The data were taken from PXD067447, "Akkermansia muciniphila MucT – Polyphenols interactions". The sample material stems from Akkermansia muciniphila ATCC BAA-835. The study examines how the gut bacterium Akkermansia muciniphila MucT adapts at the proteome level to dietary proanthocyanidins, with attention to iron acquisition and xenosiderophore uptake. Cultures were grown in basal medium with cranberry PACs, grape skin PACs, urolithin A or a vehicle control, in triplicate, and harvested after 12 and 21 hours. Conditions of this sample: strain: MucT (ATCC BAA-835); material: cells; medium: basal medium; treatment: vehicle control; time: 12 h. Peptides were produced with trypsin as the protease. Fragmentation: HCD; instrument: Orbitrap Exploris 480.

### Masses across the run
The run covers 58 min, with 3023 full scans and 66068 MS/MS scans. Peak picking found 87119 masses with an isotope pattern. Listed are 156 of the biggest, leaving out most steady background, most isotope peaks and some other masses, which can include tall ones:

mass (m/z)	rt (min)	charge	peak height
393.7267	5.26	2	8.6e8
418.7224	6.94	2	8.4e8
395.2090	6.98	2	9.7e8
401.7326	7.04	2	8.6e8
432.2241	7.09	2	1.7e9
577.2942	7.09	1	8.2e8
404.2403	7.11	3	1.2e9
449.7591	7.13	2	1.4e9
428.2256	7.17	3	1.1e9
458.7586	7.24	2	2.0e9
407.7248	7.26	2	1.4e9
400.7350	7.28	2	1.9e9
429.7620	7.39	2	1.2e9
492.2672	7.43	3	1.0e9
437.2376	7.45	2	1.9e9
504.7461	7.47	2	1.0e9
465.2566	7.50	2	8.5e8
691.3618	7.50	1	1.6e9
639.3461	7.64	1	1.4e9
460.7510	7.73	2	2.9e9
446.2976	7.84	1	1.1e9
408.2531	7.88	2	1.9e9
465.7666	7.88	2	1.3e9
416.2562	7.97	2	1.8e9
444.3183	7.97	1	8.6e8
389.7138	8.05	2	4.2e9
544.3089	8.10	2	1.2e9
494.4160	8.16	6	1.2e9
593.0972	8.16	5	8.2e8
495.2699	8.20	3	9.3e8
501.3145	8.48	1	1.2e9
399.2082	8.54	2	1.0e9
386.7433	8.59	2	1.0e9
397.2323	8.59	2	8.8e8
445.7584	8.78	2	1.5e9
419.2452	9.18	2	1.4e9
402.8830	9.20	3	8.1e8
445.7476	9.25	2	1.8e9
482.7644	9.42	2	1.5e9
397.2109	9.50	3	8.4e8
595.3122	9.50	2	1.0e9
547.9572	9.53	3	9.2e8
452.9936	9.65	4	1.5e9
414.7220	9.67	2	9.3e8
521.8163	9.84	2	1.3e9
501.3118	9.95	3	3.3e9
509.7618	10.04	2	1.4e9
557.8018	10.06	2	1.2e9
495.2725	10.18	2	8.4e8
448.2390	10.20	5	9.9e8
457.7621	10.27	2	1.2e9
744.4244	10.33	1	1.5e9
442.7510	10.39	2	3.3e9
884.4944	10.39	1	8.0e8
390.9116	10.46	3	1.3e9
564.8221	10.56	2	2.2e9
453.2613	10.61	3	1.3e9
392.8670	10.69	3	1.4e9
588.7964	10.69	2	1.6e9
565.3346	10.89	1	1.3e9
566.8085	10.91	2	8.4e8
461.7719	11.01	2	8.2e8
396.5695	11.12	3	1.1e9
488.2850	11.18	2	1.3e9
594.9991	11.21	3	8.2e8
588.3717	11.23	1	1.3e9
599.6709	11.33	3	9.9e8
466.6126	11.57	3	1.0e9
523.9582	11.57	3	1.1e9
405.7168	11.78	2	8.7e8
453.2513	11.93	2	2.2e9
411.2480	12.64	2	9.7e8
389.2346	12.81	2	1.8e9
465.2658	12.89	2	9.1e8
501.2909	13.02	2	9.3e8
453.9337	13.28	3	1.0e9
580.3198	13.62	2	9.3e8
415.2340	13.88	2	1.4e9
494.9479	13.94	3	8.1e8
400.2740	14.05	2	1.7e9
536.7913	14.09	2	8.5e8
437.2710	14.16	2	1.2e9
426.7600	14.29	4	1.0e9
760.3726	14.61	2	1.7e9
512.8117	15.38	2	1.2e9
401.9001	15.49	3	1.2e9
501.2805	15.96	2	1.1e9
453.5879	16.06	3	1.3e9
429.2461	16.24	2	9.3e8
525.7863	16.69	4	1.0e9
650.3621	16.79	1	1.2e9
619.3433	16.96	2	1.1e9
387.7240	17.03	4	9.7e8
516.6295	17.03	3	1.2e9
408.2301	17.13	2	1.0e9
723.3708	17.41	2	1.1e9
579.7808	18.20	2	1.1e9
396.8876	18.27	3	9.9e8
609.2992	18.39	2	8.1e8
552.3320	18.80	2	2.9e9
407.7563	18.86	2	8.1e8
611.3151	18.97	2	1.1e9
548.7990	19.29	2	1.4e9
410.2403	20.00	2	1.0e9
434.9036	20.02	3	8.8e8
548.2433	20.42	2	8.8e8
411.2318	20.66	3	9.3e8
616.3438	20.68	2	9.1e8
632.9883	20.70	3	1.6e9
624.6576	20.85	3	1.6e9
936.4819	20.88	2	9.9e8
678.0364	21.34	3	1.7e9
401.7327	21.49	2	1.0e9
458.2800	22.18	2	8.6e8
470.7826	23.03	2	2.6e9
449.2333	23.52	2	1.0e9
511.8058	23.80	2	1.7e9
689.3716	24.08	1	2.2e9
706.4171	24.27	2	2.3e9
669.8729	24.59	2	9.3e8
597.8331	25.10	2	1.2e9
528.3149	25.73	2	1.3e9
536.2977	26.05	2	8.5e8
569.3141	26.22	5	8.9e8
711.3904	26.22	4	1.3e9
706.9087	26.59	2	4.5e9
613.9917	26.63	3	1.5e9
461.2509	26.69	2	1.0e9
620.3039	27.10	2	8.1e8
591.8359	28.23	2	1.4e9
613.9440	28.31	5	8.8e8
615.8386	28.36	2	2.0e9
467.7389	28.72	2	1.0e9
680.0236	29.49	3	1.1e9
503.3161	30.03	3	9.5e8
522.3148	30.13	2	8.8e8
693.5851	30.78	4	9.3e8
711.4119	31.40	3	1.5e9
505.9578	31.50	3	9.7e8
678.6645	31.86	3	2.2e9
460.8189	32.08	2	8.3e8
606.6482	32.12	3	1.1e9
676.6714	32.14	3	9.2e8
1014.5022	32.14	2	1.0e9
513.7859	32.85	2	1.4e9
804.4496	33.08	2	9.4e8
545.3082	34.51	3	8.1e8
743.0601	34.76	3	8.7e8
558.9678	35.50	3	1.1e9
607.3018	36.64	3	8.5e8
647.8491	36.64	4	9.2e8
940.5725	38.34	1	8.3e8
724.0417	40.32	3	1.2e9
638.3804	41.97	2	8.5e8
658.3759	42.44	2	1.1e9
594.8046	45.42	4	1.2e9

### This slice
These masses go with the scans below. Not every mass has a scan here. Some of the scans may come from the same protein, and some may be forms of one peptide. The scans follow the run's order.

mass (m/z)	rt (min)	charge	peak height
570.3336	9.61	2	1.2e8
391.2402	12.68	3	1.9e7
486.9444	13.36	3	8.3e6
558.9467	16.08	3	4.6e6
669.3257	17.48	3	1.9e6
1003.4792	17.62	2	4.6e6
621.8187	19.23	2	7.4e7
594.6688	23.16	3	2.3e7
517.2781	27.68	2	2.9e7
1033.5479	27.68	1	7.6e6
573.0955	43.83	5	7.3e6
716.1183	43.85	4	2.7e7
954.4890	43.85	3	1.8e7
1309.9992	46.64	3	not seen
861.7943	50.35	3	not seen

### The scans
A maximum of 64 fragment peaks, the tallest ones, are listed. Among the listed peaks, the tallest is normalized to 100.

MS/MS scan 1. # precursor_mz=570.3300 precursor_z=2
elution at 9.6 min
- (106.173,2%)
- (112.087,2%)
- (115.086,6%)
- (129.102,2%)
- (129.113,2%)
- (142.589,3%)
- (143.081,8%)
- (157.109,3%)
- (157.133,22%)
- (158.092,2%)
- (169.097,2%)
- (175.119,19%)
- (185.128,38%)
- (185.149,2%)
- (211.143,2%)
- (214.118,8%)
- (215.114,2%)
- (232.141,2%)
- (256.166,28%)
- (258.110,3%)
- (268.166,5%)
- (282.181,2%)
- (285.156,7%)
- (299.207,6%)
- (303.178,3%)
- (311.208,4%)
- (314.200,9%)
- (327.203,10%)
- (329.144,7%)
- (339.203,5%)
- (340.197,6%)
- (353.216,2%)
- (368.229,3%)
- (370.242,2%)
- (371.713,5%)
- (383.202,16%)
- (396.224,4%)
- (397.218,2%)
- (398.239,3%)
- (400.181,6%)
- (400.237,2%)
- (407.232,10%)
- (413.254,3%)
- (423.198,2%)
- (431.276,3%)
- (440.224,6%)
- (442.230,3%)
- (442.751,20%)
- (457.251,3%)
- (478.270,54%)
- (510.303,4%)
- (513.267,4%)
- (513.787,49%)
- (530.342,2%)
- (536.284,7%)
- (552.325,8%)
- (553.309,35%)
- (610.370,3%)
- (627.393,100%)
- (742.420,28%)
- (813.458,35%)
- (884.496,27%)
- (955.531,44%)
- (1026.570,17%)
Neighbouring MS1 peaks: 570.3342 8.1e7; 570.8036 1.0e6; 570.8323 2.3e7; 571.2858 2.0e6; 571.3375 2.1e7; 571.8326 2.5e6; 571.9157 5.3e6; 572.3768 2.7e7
Matched peaks: Imm-R-NH3 at 112.087, int. AA-CO at 115.086, Imm-R at 129.113, int. AA at 143.081, y1-H2O at 157.109, a2 at 157.133, y1-NH3 at 158.092, y1 at 175.119, b2 at 185.128, int. AAA at 214.118, b3 at 256.166, int. AAD at 258.110, int. AAAA at 285.156, a4 at 299.207, y2 at 303.178, y5(2+) at 314.200, b4 at 327.203, int. AAAD at 329.144, a5 at 370.242, y6(2+) at 371.713, b5 at 398.239, y7(2+) at 407.232, y3 at 431.276, y8(2+) at 442.751, y9(2+) at 478.270, b6 at 513.267, y10(2+) at 513.787, y4 at 530.342, y5-NH3 at 610.370, y5 at 627.393, y6 at 742.420, y7 at 813.458, y8 at 884.496, y9 at 955.531, y10 at 1026.570
Interpretation: IAAAADPVKQR
Confidence: secure
Protein: Oxidoreductase domain protein (Amuc_2166, B2UPU5)

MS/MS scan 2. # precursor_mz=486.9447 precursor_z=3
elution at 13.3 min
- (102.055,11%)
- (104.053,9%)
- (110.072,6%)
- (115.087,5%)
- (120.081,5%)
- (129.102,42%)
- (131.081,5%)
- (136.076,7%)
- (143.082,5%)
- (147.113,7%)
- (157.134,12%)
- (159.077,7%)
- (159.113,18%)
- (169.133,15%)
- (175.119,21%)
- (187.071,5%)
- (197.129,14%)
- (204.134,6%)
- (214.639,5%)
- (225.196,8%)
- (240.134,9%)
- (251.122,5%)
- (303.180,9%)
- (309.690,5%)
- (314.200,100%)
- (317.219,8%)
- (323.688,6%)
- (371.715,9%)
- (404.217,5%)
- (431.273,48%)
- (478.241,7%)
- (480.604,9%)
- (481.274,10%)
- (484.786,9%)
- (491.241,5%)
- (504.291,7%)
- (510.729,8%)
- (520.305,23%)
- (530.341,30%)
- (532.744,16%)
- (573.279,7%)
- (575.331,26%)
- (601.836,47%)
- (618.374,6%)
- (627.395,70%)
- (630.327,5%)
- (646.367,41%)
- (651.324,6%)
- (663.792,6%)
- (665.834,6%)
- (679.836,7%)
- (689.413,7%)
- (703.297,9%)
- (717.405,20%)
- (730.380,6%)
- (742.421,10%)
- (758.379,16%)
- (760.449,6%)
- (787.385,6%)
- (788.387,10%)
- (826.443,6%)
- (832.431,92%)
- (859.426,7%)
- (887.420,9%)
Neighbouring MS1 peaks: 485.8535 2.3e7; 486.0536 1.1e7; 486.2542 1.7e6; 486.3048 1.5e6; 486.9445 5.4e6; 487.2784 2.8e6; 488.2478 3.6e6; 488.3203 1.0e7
Relative to scan 1, this peptide measures about 319.17 Da heavier. The peaks in common include that scan's y1, y2, y3, y4, y5, y5(2+), y6 and y6(2+). Shifted by that mass: that scan's b2 to 504.291 (b4 here), b3 to 575.331 (b5 here), b4 to 646.367 (b6 here), b5 to 717.405 (b7 here), b6 to 832.431 (b8 here).
Matched peaks: int. AA-CO at 115.087, Imm-Y at 136.076, int. AA at 143.082, int. AD-CO at 159.077, int. PV-CO at 169.133, y1 at 175.119, int. AD at 187.071, int. PV at 197.129, y2 at 303.180, y5(2+) at 314.200, b6(2+) at 323.688, y6(2+) at 371.715, y3 at 431.273, parent-NH3(3+) at 481.274, b4 at 504.291, y4 at 530.341, b5 at 575.331, a6 at 618.374, y5 at 627.395, b6 at 646.367, a7 at 689.413, b7 at 717.405, y6 at 742.421, b8 at 832.431
Interpretation: YRIAAAADPVKQR
Confidence: secure
Protein: Oxidoreductase domain protein (Amuc_2166, B2UPU5)

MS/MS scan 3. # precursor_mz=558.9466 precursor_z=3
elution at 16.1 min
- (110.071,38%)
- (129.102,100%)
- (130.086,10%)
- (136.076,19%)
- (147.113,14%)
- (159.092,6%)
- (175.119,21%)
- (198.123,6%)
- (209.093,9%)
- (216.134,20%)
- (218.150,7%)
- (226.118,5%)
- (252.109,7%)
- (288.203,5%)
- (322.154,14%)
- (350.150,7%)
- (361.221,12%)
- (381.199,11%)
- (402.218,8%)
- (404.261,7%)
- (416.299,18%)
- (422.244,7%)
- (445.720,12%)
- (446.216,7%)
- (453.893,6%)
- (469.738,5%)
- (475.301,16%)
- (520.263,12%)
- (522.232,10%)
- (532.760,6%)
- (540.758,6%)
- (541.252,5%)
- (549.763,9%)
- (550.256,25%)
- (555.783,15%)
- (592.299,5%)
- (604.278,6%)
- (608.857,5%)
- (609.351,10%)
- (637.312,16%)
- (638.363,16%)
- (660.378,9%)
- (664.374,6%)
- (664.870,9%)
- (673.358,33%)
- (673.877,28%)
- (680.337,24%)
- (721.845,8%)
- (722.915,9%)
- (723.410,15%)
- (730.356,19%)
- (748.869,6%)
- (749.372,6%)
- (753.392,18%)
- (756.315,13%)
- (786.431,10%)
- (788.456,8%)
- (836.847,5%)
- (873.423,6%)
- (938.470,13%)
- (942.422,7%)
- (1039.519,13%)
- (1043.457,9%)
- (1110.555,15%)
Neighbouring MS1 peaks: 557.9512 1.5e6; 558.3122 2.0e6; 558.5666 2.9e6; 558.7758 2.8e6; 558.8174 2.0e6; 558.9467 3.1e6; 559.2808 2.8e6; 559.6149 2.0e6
Matched peaks: Imm-H at 110.071, Imm-W at 159.092, y1 at 175.119, b2-H2O at 198.123, b2 at 216.134, b3 at 402.218, b9(2+) at 555.783, y10(2+) at 637.312, y11-NH3(2+) at 721.845, y11(2+) at 730.356, b9 at 1110.555
Interpretation: KSWGNIMHRFDQR
Confidence: probable
Protein: Two component regulator propeller (AMLFYP55_00484, A0A6N2TT84)

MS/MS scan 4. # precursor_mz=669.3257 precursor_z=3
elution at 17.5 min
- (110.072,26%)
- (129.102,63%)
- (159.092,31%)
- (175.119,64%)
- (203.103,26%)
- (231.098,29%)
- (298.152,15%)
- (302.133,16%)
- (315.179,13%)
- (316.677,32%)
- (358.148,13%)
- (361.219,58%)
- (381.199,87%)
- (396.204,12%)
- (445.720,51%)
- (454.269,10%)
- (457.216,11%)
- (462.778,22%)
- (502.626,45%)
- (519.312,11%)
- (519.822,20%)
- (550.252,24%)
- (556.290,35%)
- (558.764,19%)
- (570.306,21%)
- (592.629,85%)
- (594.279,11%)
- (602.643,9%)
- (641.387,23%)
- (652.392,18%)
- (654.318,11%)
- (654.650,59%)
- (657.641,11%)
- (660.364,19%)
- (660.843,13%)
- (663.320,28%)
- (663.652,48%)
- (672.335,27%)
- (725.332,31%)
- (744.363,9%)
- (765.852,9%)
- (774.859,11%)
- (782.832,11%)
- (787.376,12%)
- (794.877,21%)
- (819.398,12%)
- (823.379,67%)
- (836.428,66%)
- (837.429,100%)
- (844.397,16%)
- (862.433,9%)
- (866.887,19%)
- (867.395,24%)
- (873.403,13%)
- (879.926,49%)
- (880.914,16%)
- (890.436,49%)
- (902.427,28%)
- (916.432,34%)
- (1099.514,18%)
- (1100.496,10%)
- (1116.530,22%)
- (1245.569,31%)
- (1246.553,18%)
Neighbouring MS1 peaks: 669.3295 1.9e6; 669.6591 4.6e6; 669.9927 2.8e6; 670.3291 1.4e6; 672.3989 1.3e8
Matched peaks: y1 at 175.119, a2 at 203.103, b2 at 231.098, b3 at 302.133, y5(2+) at 316.677, y3 at 361.219, y6(2+) at 381.199, b8(2+) at 445.720, b10-NH3(2+) at 550.252, b10(2+) at 558.764, y15(3+) at 592.629, y10(2+) at 594.279, b6-H2O at 654.318, parent-H2O(3+) at 663.320, parent-NH3(3+) at 663.652, b6 at 672.335, y12(2+) at 725.332, y6-NH3 at 744.363, b13(2+) at 765.852, y13-NH3(2+) at 794.877, b7 at 819.398, b14(2+) at 823.379, y14-NH3(2+) at 844.397, b15(2+) at 866.887, b15(2+) 13C at 867.395, b8-NH3 at 873.403, y15-NH3(2+) at 879.926, b8 at 890.436, b16(2+) at 916.432, b10-NH3 at 1099.514, b10 at 1116.530, b11 at 1245.569
Interpretation: TEAVRDFAPEEERDSVR
Confidence: secure
Protein: Oxidoreductase domain protein (Amuc_2166, B2UPU5)

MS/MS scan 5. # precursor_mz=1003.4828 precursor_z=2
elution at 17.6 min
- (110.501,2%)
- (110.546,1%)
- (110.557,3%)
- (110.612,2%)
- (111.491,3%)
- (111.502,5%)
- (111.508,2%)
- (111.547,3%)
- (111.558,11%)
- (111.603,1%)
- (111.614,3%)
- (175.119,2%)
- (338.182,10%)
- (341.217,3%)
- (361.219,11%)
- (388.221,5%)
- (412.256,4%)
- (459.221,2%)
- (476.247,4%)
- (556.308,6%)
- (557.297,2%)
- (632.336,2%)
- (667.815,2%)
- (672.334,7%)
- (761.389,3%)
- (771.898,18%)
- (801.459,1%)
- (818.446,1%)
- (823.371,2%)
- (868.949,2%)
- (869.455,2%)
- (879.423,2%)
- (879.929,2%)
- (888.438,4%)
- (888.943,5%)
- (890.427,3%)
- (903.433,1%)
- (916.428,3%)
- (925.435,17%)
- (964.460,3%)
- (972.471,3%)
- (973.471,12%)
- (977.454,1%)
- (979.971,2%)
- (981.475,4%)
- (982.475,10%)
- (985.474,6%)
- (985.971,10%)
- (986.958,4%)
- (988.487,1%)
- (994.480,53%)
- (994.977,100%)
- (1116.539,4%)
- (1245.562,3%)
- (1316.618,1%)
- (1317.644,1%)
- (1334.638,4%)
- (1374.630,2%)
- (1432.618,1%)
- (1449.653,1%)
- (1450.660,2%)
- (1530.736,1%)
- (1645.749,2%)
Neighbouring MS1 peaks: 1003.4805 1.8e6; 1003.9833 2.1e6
The same neutral mass as scan 4, in a different charge state and at about the same time. Recurring here: that scan's b6, b8, b10, b11, b14(2+), b16(2+), y1 and y3.
Matched peaks: y1 at 175.119, y3 at 361.219, y4-NH3 at 459.221, y4 at 476.247, b5 at 557.297, y5 at 632.336, y11(2+) at 667.815, b6 at 672.334, y6 at 761.389, b14(2+) at 823.371, y15-H2O(2+) at 879.423, y15-NH3(2+) at 879.929, y15(2+) at 888.438, y15(2+) 13C at 888.943, b8 at 890.427, b16(2+) at 916.428, parent-H2O(2+) at 994.480, parent-NH3(2+) at 994.977, b10 at 1116.539, b11 at 1245.562, y11-H2O at 1316.618, y11 at 1334.638, b12 at 1374.630, y12-NH3 at 1432.618, y12 at 1449.653, y12 13C at 1450.660, b13 at 1530.736, b14 at 1645.749
Interpretation: TEAVRDFAPEEERDSVR
Confidence: secure
Protein: Oxidoreductase domain protein (Amuc_2166, B2UPU5)

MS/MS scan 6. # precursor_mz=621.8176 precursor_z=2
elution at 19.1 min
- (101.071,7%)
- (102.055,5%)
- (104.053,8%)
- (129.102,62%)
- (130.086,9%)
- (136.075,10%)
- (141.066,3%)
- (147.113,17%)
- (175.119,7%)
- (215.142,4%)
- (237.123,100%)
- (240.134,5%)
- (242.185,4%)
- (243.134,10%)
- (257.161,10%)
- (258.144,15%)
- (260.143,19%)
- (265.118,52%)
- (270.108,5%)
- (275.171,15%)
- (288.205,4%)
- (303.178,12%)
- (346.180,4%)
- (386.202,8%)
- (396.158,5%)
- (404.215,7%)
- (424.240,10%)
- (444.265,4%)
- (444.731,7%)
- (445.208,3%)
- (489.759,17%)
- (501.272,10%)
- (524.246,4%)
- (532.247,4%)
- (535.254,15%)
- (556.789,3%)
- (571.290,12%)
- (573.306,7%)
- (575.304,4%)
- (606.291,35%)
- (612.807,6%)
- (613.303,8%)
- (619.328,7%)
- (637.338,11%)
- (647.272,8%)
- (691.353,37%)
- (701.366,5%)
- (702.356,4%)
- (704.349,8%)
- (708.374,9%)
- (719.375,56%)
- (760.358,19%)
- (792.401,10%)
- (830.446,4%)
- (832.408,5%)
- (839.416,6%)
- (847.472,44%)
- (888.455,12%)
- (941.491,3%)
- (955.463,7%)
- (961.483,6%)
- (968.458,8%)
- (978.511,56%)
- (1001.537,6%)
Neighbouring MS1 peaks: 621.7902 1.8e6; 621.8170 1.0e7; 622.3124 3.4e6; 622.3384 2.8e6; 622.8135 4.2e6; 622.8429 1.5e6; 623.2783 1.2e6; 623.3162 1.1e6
Matched peaks: Imm-Q at 101.071, Imm-E at 102.055, Imm-M at 104.053, y1-H2O at 129.102, y1-NH3 at 130.086, Imm-Y at 136.075, y1 at 147.113, a2 at 237.123, int. KL at 242.185, y2-H2O at 257.161, y2-NH3 at 258.144, int. MK at 260.143, b2 at 265.118, y2 at 275.171, b6-NH3(2+) at 346.180, y3-H2O at 386.202, b3 at 396.158, y3 at 404.215, y7(2+) at 424.240, int. MKLA at 444.265, int. LAME at 445.208, y8(2+) at 489.759, y4 at 535.254, y9(2+) at 571.290, y5 at 606.291, parent-H2O(2+) at 612.807, parent-NH3(2+) at 613.303, b5-H2O at 619.328, b5 at 637.338, b6-NH3 at 691.353, y6-H2O at 701.366, b6 at 708.374, y6 at 719.375, y7-NH3 at 830.446, b7 at 839.416, y7 at 847.472, y8-NH3 at 961.483, b8 at 968.458, y8 at 978.511
Interpretation: TYMKLAMEQK
Confidence: secure
Protein: Oxidoreductase domain protein (Amuc_2166, B2UPU5)

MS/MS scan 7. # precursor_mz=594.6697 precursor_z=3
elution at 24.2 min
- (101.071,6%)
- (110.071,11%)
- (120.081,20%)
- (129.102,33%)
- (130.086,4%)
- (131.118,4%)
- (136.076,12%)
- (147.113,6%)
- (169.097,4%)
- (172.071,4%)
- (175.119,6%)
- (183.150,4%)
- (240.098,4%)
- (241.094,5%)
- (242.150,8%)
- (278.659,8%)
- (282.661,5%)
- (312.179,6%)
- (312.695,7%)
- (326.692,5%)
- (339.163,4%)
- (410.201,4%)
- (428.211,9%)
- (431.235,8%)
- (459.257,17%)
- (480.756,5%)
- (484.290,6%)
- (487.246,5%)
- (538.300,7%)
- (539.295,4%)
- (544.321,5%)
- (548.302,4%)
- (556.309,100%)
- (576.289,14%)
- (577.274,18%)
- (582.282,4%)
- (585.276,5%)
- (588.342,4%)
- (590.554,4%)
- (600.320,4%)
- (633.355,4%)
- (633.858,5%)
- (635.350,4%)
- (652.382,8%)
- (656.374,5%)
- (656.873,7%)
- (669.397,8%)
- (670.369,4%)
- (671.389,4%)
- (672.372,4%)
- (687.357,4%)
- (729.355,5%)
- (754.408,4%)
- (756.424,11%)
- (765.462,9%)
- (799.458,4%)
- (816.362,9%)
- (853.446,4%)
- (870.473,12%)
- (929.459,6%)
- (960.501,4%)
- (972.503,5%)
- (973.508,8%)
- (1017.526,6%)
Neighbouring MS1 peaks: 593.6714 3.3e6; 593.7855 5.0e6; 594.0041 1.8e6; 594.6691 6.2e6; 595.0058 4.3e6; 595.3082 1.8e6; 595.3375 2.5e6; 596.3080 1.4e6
Matched peaks: Imm-Q at 101.071, Imm-F at 120.081, y1-H2O at 129.102, y1-NH3 at 130.086, y1 at 147.113, int. PA at 169.097, b2 at 242.150, y5(2+) at 278.659, b5-NH3(2+) at 282.661, b6(2+) at 326.692, int. PPSQ at 410.201, y4 at 459.257, b4 at 484.290, y5-H2O at 538.300, b10-H2O(2+) at 548.302, y5 at 556.309, b6-NH3 at 635.350, b6 at 652.382, y6 at 669.397, b14(2+) at 754.408, y7 at 756.424, b7 at 765.462, y8-NH3 at 853.446, y8 at 870.473, y9 at 1017.526
Interpretation: IQKNPALFNSLPPSQK
Confidence: secure
Protein: Uncharacterized protein (CXT95_07790, A0A2N8ITX9)

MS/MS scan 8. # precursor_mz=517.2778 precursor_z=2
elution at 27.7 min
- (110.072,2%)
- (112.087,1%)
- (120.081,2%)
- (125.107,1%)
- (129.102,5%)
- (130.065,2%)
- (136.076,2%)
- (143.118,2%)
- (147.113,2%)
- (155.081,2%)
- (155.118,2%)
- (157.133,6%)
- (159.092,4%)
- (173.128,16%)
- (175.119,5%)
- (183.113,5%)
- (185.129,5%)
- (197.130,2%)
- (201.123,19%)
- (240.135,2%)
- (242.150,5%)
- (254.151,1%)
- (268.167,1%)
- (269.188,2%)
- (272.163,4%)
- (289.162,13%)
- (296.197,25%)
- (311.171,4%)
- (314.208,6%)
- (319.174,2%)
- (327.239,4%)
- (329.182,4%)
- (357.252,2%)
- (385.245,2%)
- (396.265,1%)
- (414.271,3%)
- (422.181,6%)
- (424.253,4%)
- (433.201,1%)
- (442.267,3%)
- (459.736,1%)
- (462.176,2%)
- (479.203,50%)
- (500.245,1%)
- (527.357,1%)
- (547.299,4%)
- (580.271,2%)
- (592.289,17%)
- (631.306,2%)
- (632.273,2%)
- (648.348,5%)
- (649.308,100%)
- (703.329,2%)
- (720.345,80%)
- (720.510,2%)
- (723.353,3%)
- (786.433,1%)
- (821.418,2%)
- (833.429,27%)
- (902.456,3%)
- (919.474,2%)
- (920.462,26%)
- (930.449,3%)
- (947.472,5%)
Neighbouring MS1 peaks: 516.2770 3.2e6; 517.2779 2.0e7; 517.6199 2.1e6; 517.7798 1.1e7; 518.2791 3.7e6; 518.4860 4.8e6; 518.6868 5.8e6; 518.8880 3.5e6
Matched peaks: Imm-R-NH3 at 112.087, int. LA-CO at 157.133, a2 at 173.128, y1 at 175.119, b2-H2O at 183.113, int. LA at 185.129, b2 at 201.123, int. LAG at 242.150, int. SLA-H2O at 254.151, int. SLA at 272.163, b3-H2O at 296.197, b3 at 314.208, y3 at 319.174, int. SLAG at 329.182, a4 at 357.252, b4 at 385.245, a5 at 414.271, y4 at 422.181, b5-H2O at 424.253, b5 at 442.267, y5-NH3 at 462.176, y5 at 479.203, y6 at 592.289, y7 at 649.308, y8 at 720.345, y9 at 833.429, y10-H2O at 902.456, y10 at 920.462
Interpretation: LSLAGIGCGSR
Confidence: secure
Protein: Oxidoreductase domain protein (Amuc_2166, B2UPU5)

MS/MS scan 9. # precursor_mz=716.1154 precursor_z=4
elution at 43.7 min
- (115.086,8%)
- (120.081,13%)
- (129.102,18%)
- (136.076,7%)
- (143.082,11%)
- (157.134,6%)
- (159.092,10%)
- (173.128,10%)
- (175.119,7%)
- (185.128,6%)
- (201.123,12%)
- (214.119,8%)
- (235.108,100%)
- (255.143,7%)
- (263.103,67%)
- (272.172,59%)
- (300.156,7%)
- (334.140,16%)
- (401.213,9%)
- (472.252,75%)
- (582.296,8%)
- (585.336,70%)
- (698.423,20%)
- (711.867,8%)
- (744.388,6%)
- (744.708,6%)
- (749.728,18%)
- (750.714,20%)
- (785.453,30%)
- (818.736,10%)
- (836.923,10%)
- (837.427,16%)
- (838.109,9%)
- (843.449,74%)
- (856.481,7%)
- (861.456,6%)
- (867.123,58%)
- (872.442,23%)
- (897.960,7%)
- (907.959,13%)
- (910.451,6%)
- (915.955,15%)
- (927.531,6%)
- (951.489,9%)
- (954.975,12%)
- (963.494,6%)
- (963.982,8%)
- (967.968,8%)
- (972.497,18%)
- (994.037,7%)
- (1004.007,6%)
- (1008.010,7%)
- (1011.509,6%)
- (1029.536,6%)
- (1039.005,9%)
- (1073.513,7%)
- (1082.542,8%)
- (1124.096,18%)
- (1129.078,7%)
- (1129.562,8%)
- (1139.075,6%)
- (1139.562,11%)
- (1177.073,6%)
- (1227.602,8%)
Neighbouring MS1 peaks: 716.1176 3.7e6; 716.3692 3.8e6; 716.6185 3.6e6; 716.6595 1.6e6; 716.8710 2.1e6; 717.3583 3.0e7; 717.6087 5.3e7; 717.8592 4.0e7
Matched peaks: int. AA-CO at 115.086, Imm-F at 120.081, int. AA at 143.082, int. LA-CO at 157.134, int. SL-CO at 173.128, y1 at 175.119, int. LA at 185.128, int. SL at 201.123, a2 at 235.108, y2-NH3 at 255.143, b2 at 263.103, y2 at 272.172, b3 at 334.140, y3 at 401.213, y4 at 472.252, y5 at 585.336, y6 at 698.423, parent-NH3(4+) at 711.867, y7 at 785.453, y22(3+) at 843.449, y8 at 856.481, y23(3+) at 867.123, b15(2+) at 910.451, y9 at 927.531, b16(2+) at 967.968, b18(2+) at 1039.005, b19-H2O(2+) at 1073.513
Interpretation: DFAPEEERDSVRLFKDAASLLAEPR
Confidence: secure
Protein: Oxidoreductase domain protein (Amuc_2166, B2UPU5)

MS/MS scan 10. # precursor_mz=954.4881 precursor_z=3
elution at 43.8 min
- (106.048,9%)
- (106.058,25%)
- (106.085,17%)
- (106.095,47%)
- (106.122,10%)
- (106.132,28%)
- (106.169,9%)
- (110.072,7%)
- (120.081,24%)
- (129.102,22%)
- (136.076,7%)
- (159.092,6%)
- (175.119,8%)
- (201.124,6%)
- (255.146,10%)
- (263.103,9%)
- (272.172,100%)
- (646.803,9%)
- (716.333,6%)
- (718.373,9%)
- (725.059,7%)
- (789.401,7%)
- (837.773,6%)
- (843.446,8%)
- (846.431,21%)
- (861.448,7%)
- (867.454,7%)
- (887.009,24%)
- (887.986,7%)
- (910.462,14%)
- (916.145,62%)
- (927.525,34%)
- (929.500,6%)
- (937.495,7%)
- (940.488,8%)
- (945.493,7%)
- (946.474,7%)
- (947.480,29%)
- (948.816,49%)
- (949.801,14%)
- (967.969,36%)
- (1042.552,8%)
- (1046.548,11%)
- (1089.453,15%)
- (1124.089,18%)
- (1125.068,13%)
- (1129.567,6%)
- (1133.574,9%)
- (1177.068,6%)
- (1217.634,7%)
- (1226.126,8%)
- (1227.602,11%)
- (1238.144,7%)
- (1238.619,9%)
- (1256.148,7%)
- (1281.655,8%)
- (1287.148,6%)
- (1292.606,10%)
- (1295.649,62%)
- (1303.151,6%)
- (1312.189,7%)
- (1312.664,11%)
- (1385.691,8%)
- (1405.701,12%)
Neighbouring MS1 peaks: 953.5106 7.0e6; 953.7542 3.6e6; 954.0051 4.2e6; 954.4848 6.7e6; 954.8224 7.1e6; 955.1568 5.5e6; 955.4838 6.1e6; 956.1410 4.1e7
Same neutral mass as scan 9, at another charge and at about the same time. Shared peaks include scan 9's b2, b15(2+), b16(2+), y1, y2, y9 and y22(3+).
Matched peaks: Imm-F at 120.081, y1 at 175.119, int. SL at 201.124, y2-NH3 at 255.146, b2 at 263.103, y2 at 272.172, b12(2+) at 716.333, y22(3+) at 843.446, y16(2+) at 887.009, b15(2+) at 910.462, y24(3+) at 916.145, y9 at 927.525, parent-NH3(3+) at 948.816, b16(2+) at 967.969, y10 at 1042.552, b9 at 1089.453, y22-NH3(2+) at 1256.148, b23-NH3(2+) at 1287.148, b23(2+) at 1295.649
Interpretation: DFAPEEERDSVRLFKDAASLLAEPR
Confidence: probable
Protein: Oxidoreductase domain protein (Amuc_2166, B2UPU5)

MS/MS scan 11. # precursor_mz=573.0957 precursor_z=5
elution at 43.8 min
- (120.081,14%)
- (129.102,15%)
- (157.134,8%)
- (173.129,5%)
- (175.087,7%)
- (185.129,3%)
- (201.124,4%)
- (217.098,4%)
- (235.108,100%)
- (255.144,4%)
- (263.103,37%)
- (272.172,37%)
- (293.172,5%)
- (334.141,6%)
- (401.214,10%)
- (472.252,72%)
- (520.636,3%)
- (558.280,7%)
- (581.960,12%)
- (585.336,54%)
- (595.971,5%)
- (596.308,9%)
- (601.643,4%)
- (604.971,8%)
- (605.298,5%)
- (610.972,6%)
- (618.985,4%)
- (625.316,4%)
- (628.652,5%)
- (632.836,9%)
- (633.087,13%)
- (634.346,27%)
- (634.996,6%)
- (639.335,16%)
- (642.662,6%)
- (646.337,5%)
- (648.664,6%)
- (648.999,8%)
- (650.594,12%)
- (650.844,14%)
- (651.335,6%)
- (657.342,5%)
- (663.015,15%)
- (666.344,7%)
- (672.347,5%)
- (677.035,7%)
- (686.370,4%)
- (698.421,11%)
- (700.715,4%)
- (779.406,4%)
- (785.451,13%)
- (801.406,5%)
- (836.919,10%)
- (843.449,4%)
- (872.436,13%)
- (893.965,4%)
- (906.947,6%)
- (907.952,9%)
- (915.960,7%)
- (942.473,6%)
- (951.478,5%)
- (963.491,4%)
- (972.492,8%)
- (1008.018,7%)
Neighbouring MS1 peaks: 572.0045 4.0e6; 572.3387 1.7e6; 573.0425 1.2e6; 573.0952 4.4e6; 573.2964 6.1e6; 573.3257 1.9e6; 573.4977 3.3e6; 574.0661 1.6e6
Same neutral mass as scan 10, in a different charge state and at about the same time. Shared peaks include that scan's b2, y2 and y22(3+).
Matched peaks: Imm-F at 120.081, int. LA-CO at 157.134, int. SL-CO at 173.129, int. LA at 185.129, int. SL at 201.124, a2 at 235.108, y2-NH3 at 255.144, b2 at 263.103, y2 at 272.172, y5(2+) at 293.172, b3 at 334.141, y3 at 401.214, y4 at 472.252, y5 at 585.336, y12-NH3(2+) at 650.844, y6 at 698.421, y7 at 785.451, y22(3+) at 843.449
Interpretation: DFAPEEERDSVRLFKDAASLLAEPR
Confidence: probable
Protein: Oxidoreductase domain protein (Amuc_2166, B2UPU5)

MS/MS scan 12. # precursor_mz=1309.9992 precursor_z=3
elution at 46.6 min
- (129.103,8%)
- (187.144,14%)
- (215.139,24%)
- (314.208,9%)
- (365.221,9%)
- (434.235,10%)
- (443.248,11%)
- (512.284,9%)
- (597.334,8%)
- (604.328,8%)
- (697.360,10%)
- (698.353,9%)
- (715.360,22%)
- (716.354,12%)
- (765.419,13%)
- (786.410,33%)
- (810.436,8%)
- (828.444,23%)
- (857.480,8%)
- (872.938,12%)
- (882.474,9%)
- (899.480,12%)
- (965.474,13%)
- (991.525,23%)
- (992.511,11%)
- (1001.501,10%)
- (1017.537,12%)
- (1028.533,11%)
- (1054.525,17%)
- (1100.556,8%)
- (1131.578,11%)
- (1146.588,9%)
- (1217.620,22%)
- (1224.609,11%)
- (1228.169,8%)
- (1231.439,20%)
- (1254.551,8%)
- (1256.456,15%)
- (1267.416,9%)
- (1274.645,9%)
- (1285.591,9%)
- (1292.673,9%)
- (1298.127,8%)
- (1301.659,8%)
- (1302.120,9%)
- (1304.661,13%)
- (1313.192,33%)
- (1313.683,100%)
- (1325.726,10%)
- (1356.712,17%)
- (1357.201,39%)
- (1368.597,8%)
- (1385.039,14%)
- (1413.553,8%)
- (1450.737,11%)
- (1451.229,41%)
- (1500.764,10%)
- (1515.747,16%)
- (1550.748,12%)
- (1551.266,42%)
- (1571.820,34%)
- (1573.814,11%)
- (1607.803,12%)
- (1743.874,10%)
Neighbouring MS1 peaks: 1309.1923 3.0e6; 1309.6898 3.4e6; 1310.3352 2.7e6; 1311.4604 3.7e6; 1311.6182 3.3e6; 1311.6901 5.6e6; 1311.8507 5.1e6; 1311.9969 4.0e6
Matched peaks: a2 at 187.144, b2 at 215.139, b3 at 314.208, int. PPAV at 365.221, y4 at 434.235, b4 at 443.248, int. PPAVF at 512.284, b7-H2O at 697.360, b7 at 715.360, y7-NH3 at 716.354, y16(2+) at 786.410, b8-H2O at 810.436, b8 at 828.444, b9-NH3 at 882.474, b9 at 899.480, y19(2+) at 965.474, y10 at 1017.537, b10 at 1028.533, y11 at 1146.588, y12 at 1217.620, b13-H2O at 1285.591, y26-NH3(2+) at 1304.661, y26(2+) at 1313.192, y26(2+) 13C at 1313.683, y27(2+) at 1356.712, y29(2+) at 1450.737, y31(2+) at 1550.748, y16 at 1571.820, y18 at 1743.874
Interpretation: TLVESGQIAEGMSPPAVFLAWGDPSAVAEGNLNGKSATR
Confidence: probable
Protein: Uncharacterized protein (CXT95_07790, A0A2N8ITX9)

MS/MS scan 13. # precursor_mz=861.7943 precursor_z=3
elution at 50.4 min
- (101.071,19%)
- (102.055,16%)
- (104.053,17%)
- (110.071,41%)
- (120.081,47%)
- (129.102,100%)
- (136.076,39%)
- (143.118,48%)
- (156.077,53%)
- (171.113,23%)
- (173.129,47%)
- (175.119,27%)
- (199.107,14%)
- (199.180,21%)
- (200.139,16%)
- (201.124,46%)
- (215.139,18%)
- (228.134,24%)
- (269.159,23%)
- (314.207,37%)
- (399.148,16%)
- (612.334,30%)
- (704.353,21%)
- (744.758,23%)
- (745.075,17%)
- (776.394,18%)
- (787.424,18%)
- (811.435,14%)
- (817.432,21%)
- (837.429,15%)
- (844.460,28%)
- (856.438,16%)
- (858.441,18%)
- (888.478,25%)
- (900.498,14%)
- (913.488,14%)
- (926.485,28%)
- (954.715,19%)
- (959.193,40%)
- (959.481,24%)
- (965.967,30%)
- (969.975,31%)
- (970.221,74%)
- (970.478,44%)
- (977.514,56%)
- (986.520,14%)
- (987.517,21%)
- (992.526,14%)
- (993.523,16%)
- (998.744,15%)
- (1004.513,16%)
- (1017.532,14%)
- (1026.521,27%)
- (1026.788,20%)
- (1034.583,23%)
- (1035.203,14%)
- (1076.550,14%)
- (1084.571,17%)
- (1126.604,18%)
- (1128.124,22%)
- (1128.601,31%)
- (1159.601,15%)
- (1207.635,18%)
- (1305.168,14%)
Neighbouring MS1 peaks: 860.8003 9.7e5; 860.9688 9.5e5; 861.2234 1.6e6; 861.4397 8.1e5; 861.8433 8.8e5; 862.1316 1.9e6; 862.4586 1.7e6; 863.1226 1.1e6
Matched peaks: Imm-E at 102.055, Imm-H at 110.071, Imm-F at 120.081, Imm-Y at 136.076, a2 at 143.118, y1 at 156.077, b2 at 171.113, a3 at 200.139, b3 at 228.134, y2 at 269.159, y10(2+) at 612.334, y6 at 787.424, y16(2+) at 977.514, y18(2+) at 1084.571, y9 at 1126.604
Interpretation: GLGTSTLPLRFNCPPEIYLLELH
Confidence: probable
Protein: Metallophosphoesterase (Amuc_0752, B2UQ53)

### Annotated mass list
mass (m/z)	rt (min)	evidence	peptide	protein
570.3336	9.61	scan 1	IAAAADPVKQR	Oxidoreductase domain protein (B2UPU5)
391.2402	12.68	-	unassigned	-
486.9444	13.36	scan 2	YRIAAAADPVKQR	Oxidoreductase domain protein (B2UPU5)
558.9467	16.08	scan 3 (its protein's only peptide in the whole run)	KSWGNIMHRFDQR	Two component regulator propeller (A0A6N2TT84) (rests on one peptide)
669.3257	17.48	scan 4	TEAVRDFAPEEERDSVR	Oxidoreductase domain protein (B2UPU5)
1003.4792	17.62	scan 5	TEAVRDFAPEEERDSVR	Oxidoreductase domain protein (B2UPU5)
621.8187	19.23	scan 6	TYMKLAMEQK	Oxidoreductase domain protein (B2UPU5)
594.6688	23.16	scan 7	IQKNPALFNSLPPSQK	Uncharacterized protein (A0A2N8ITX9)
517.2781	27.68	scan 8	LSLAGIGCGSR	Oxidoreductase domain protein (B2UPU5)
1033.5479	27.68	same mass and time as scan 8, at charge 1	LSLAGIGCGSR	Oxidoreductase domain protein (B2UPU5)
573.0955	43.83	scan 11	DFAPEEERDSVRLFKDAASLLAEPR	Oxidoreductase domain protein (B2UPU5)
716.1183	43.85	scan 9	DFAPEEERDSVRLFKDAASLLAEPR	Oxidoreductase domain protein (B2UPU5)
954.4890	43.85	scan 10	DFAPEEERDSVRLFKDAASLLAEPR	Oxidoreductase domain protein (B2UPU5)
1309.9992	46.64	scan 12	TLVESGQIAEGMSPPAVFLAWGDPSAVAEGNLNGKSATR	Uncharacterized protein (A0A2N8ITX9)
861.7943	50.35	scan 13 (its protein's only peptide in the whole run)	GLGTSTLPLRFNCPPEIYLLELH	Metallophosphoesterase (B2UQ53) (rests on one peptide)

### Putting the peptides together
- Scans 1, 2, 4, 5, 6, 8, 9, 10 and 11: 6 peptides of Oxidoreductase domain protein (Amuc_2166, B2UPU5). These scans cover residues 7-17, 20-29 and 32-74 of its 440 residues.
- Scans 7 and 12: 2 peptides of Uncharacterized protein (CXT95_07790, A0A2N8ITX9). These scans cover residues 30-84 of its 150 residues.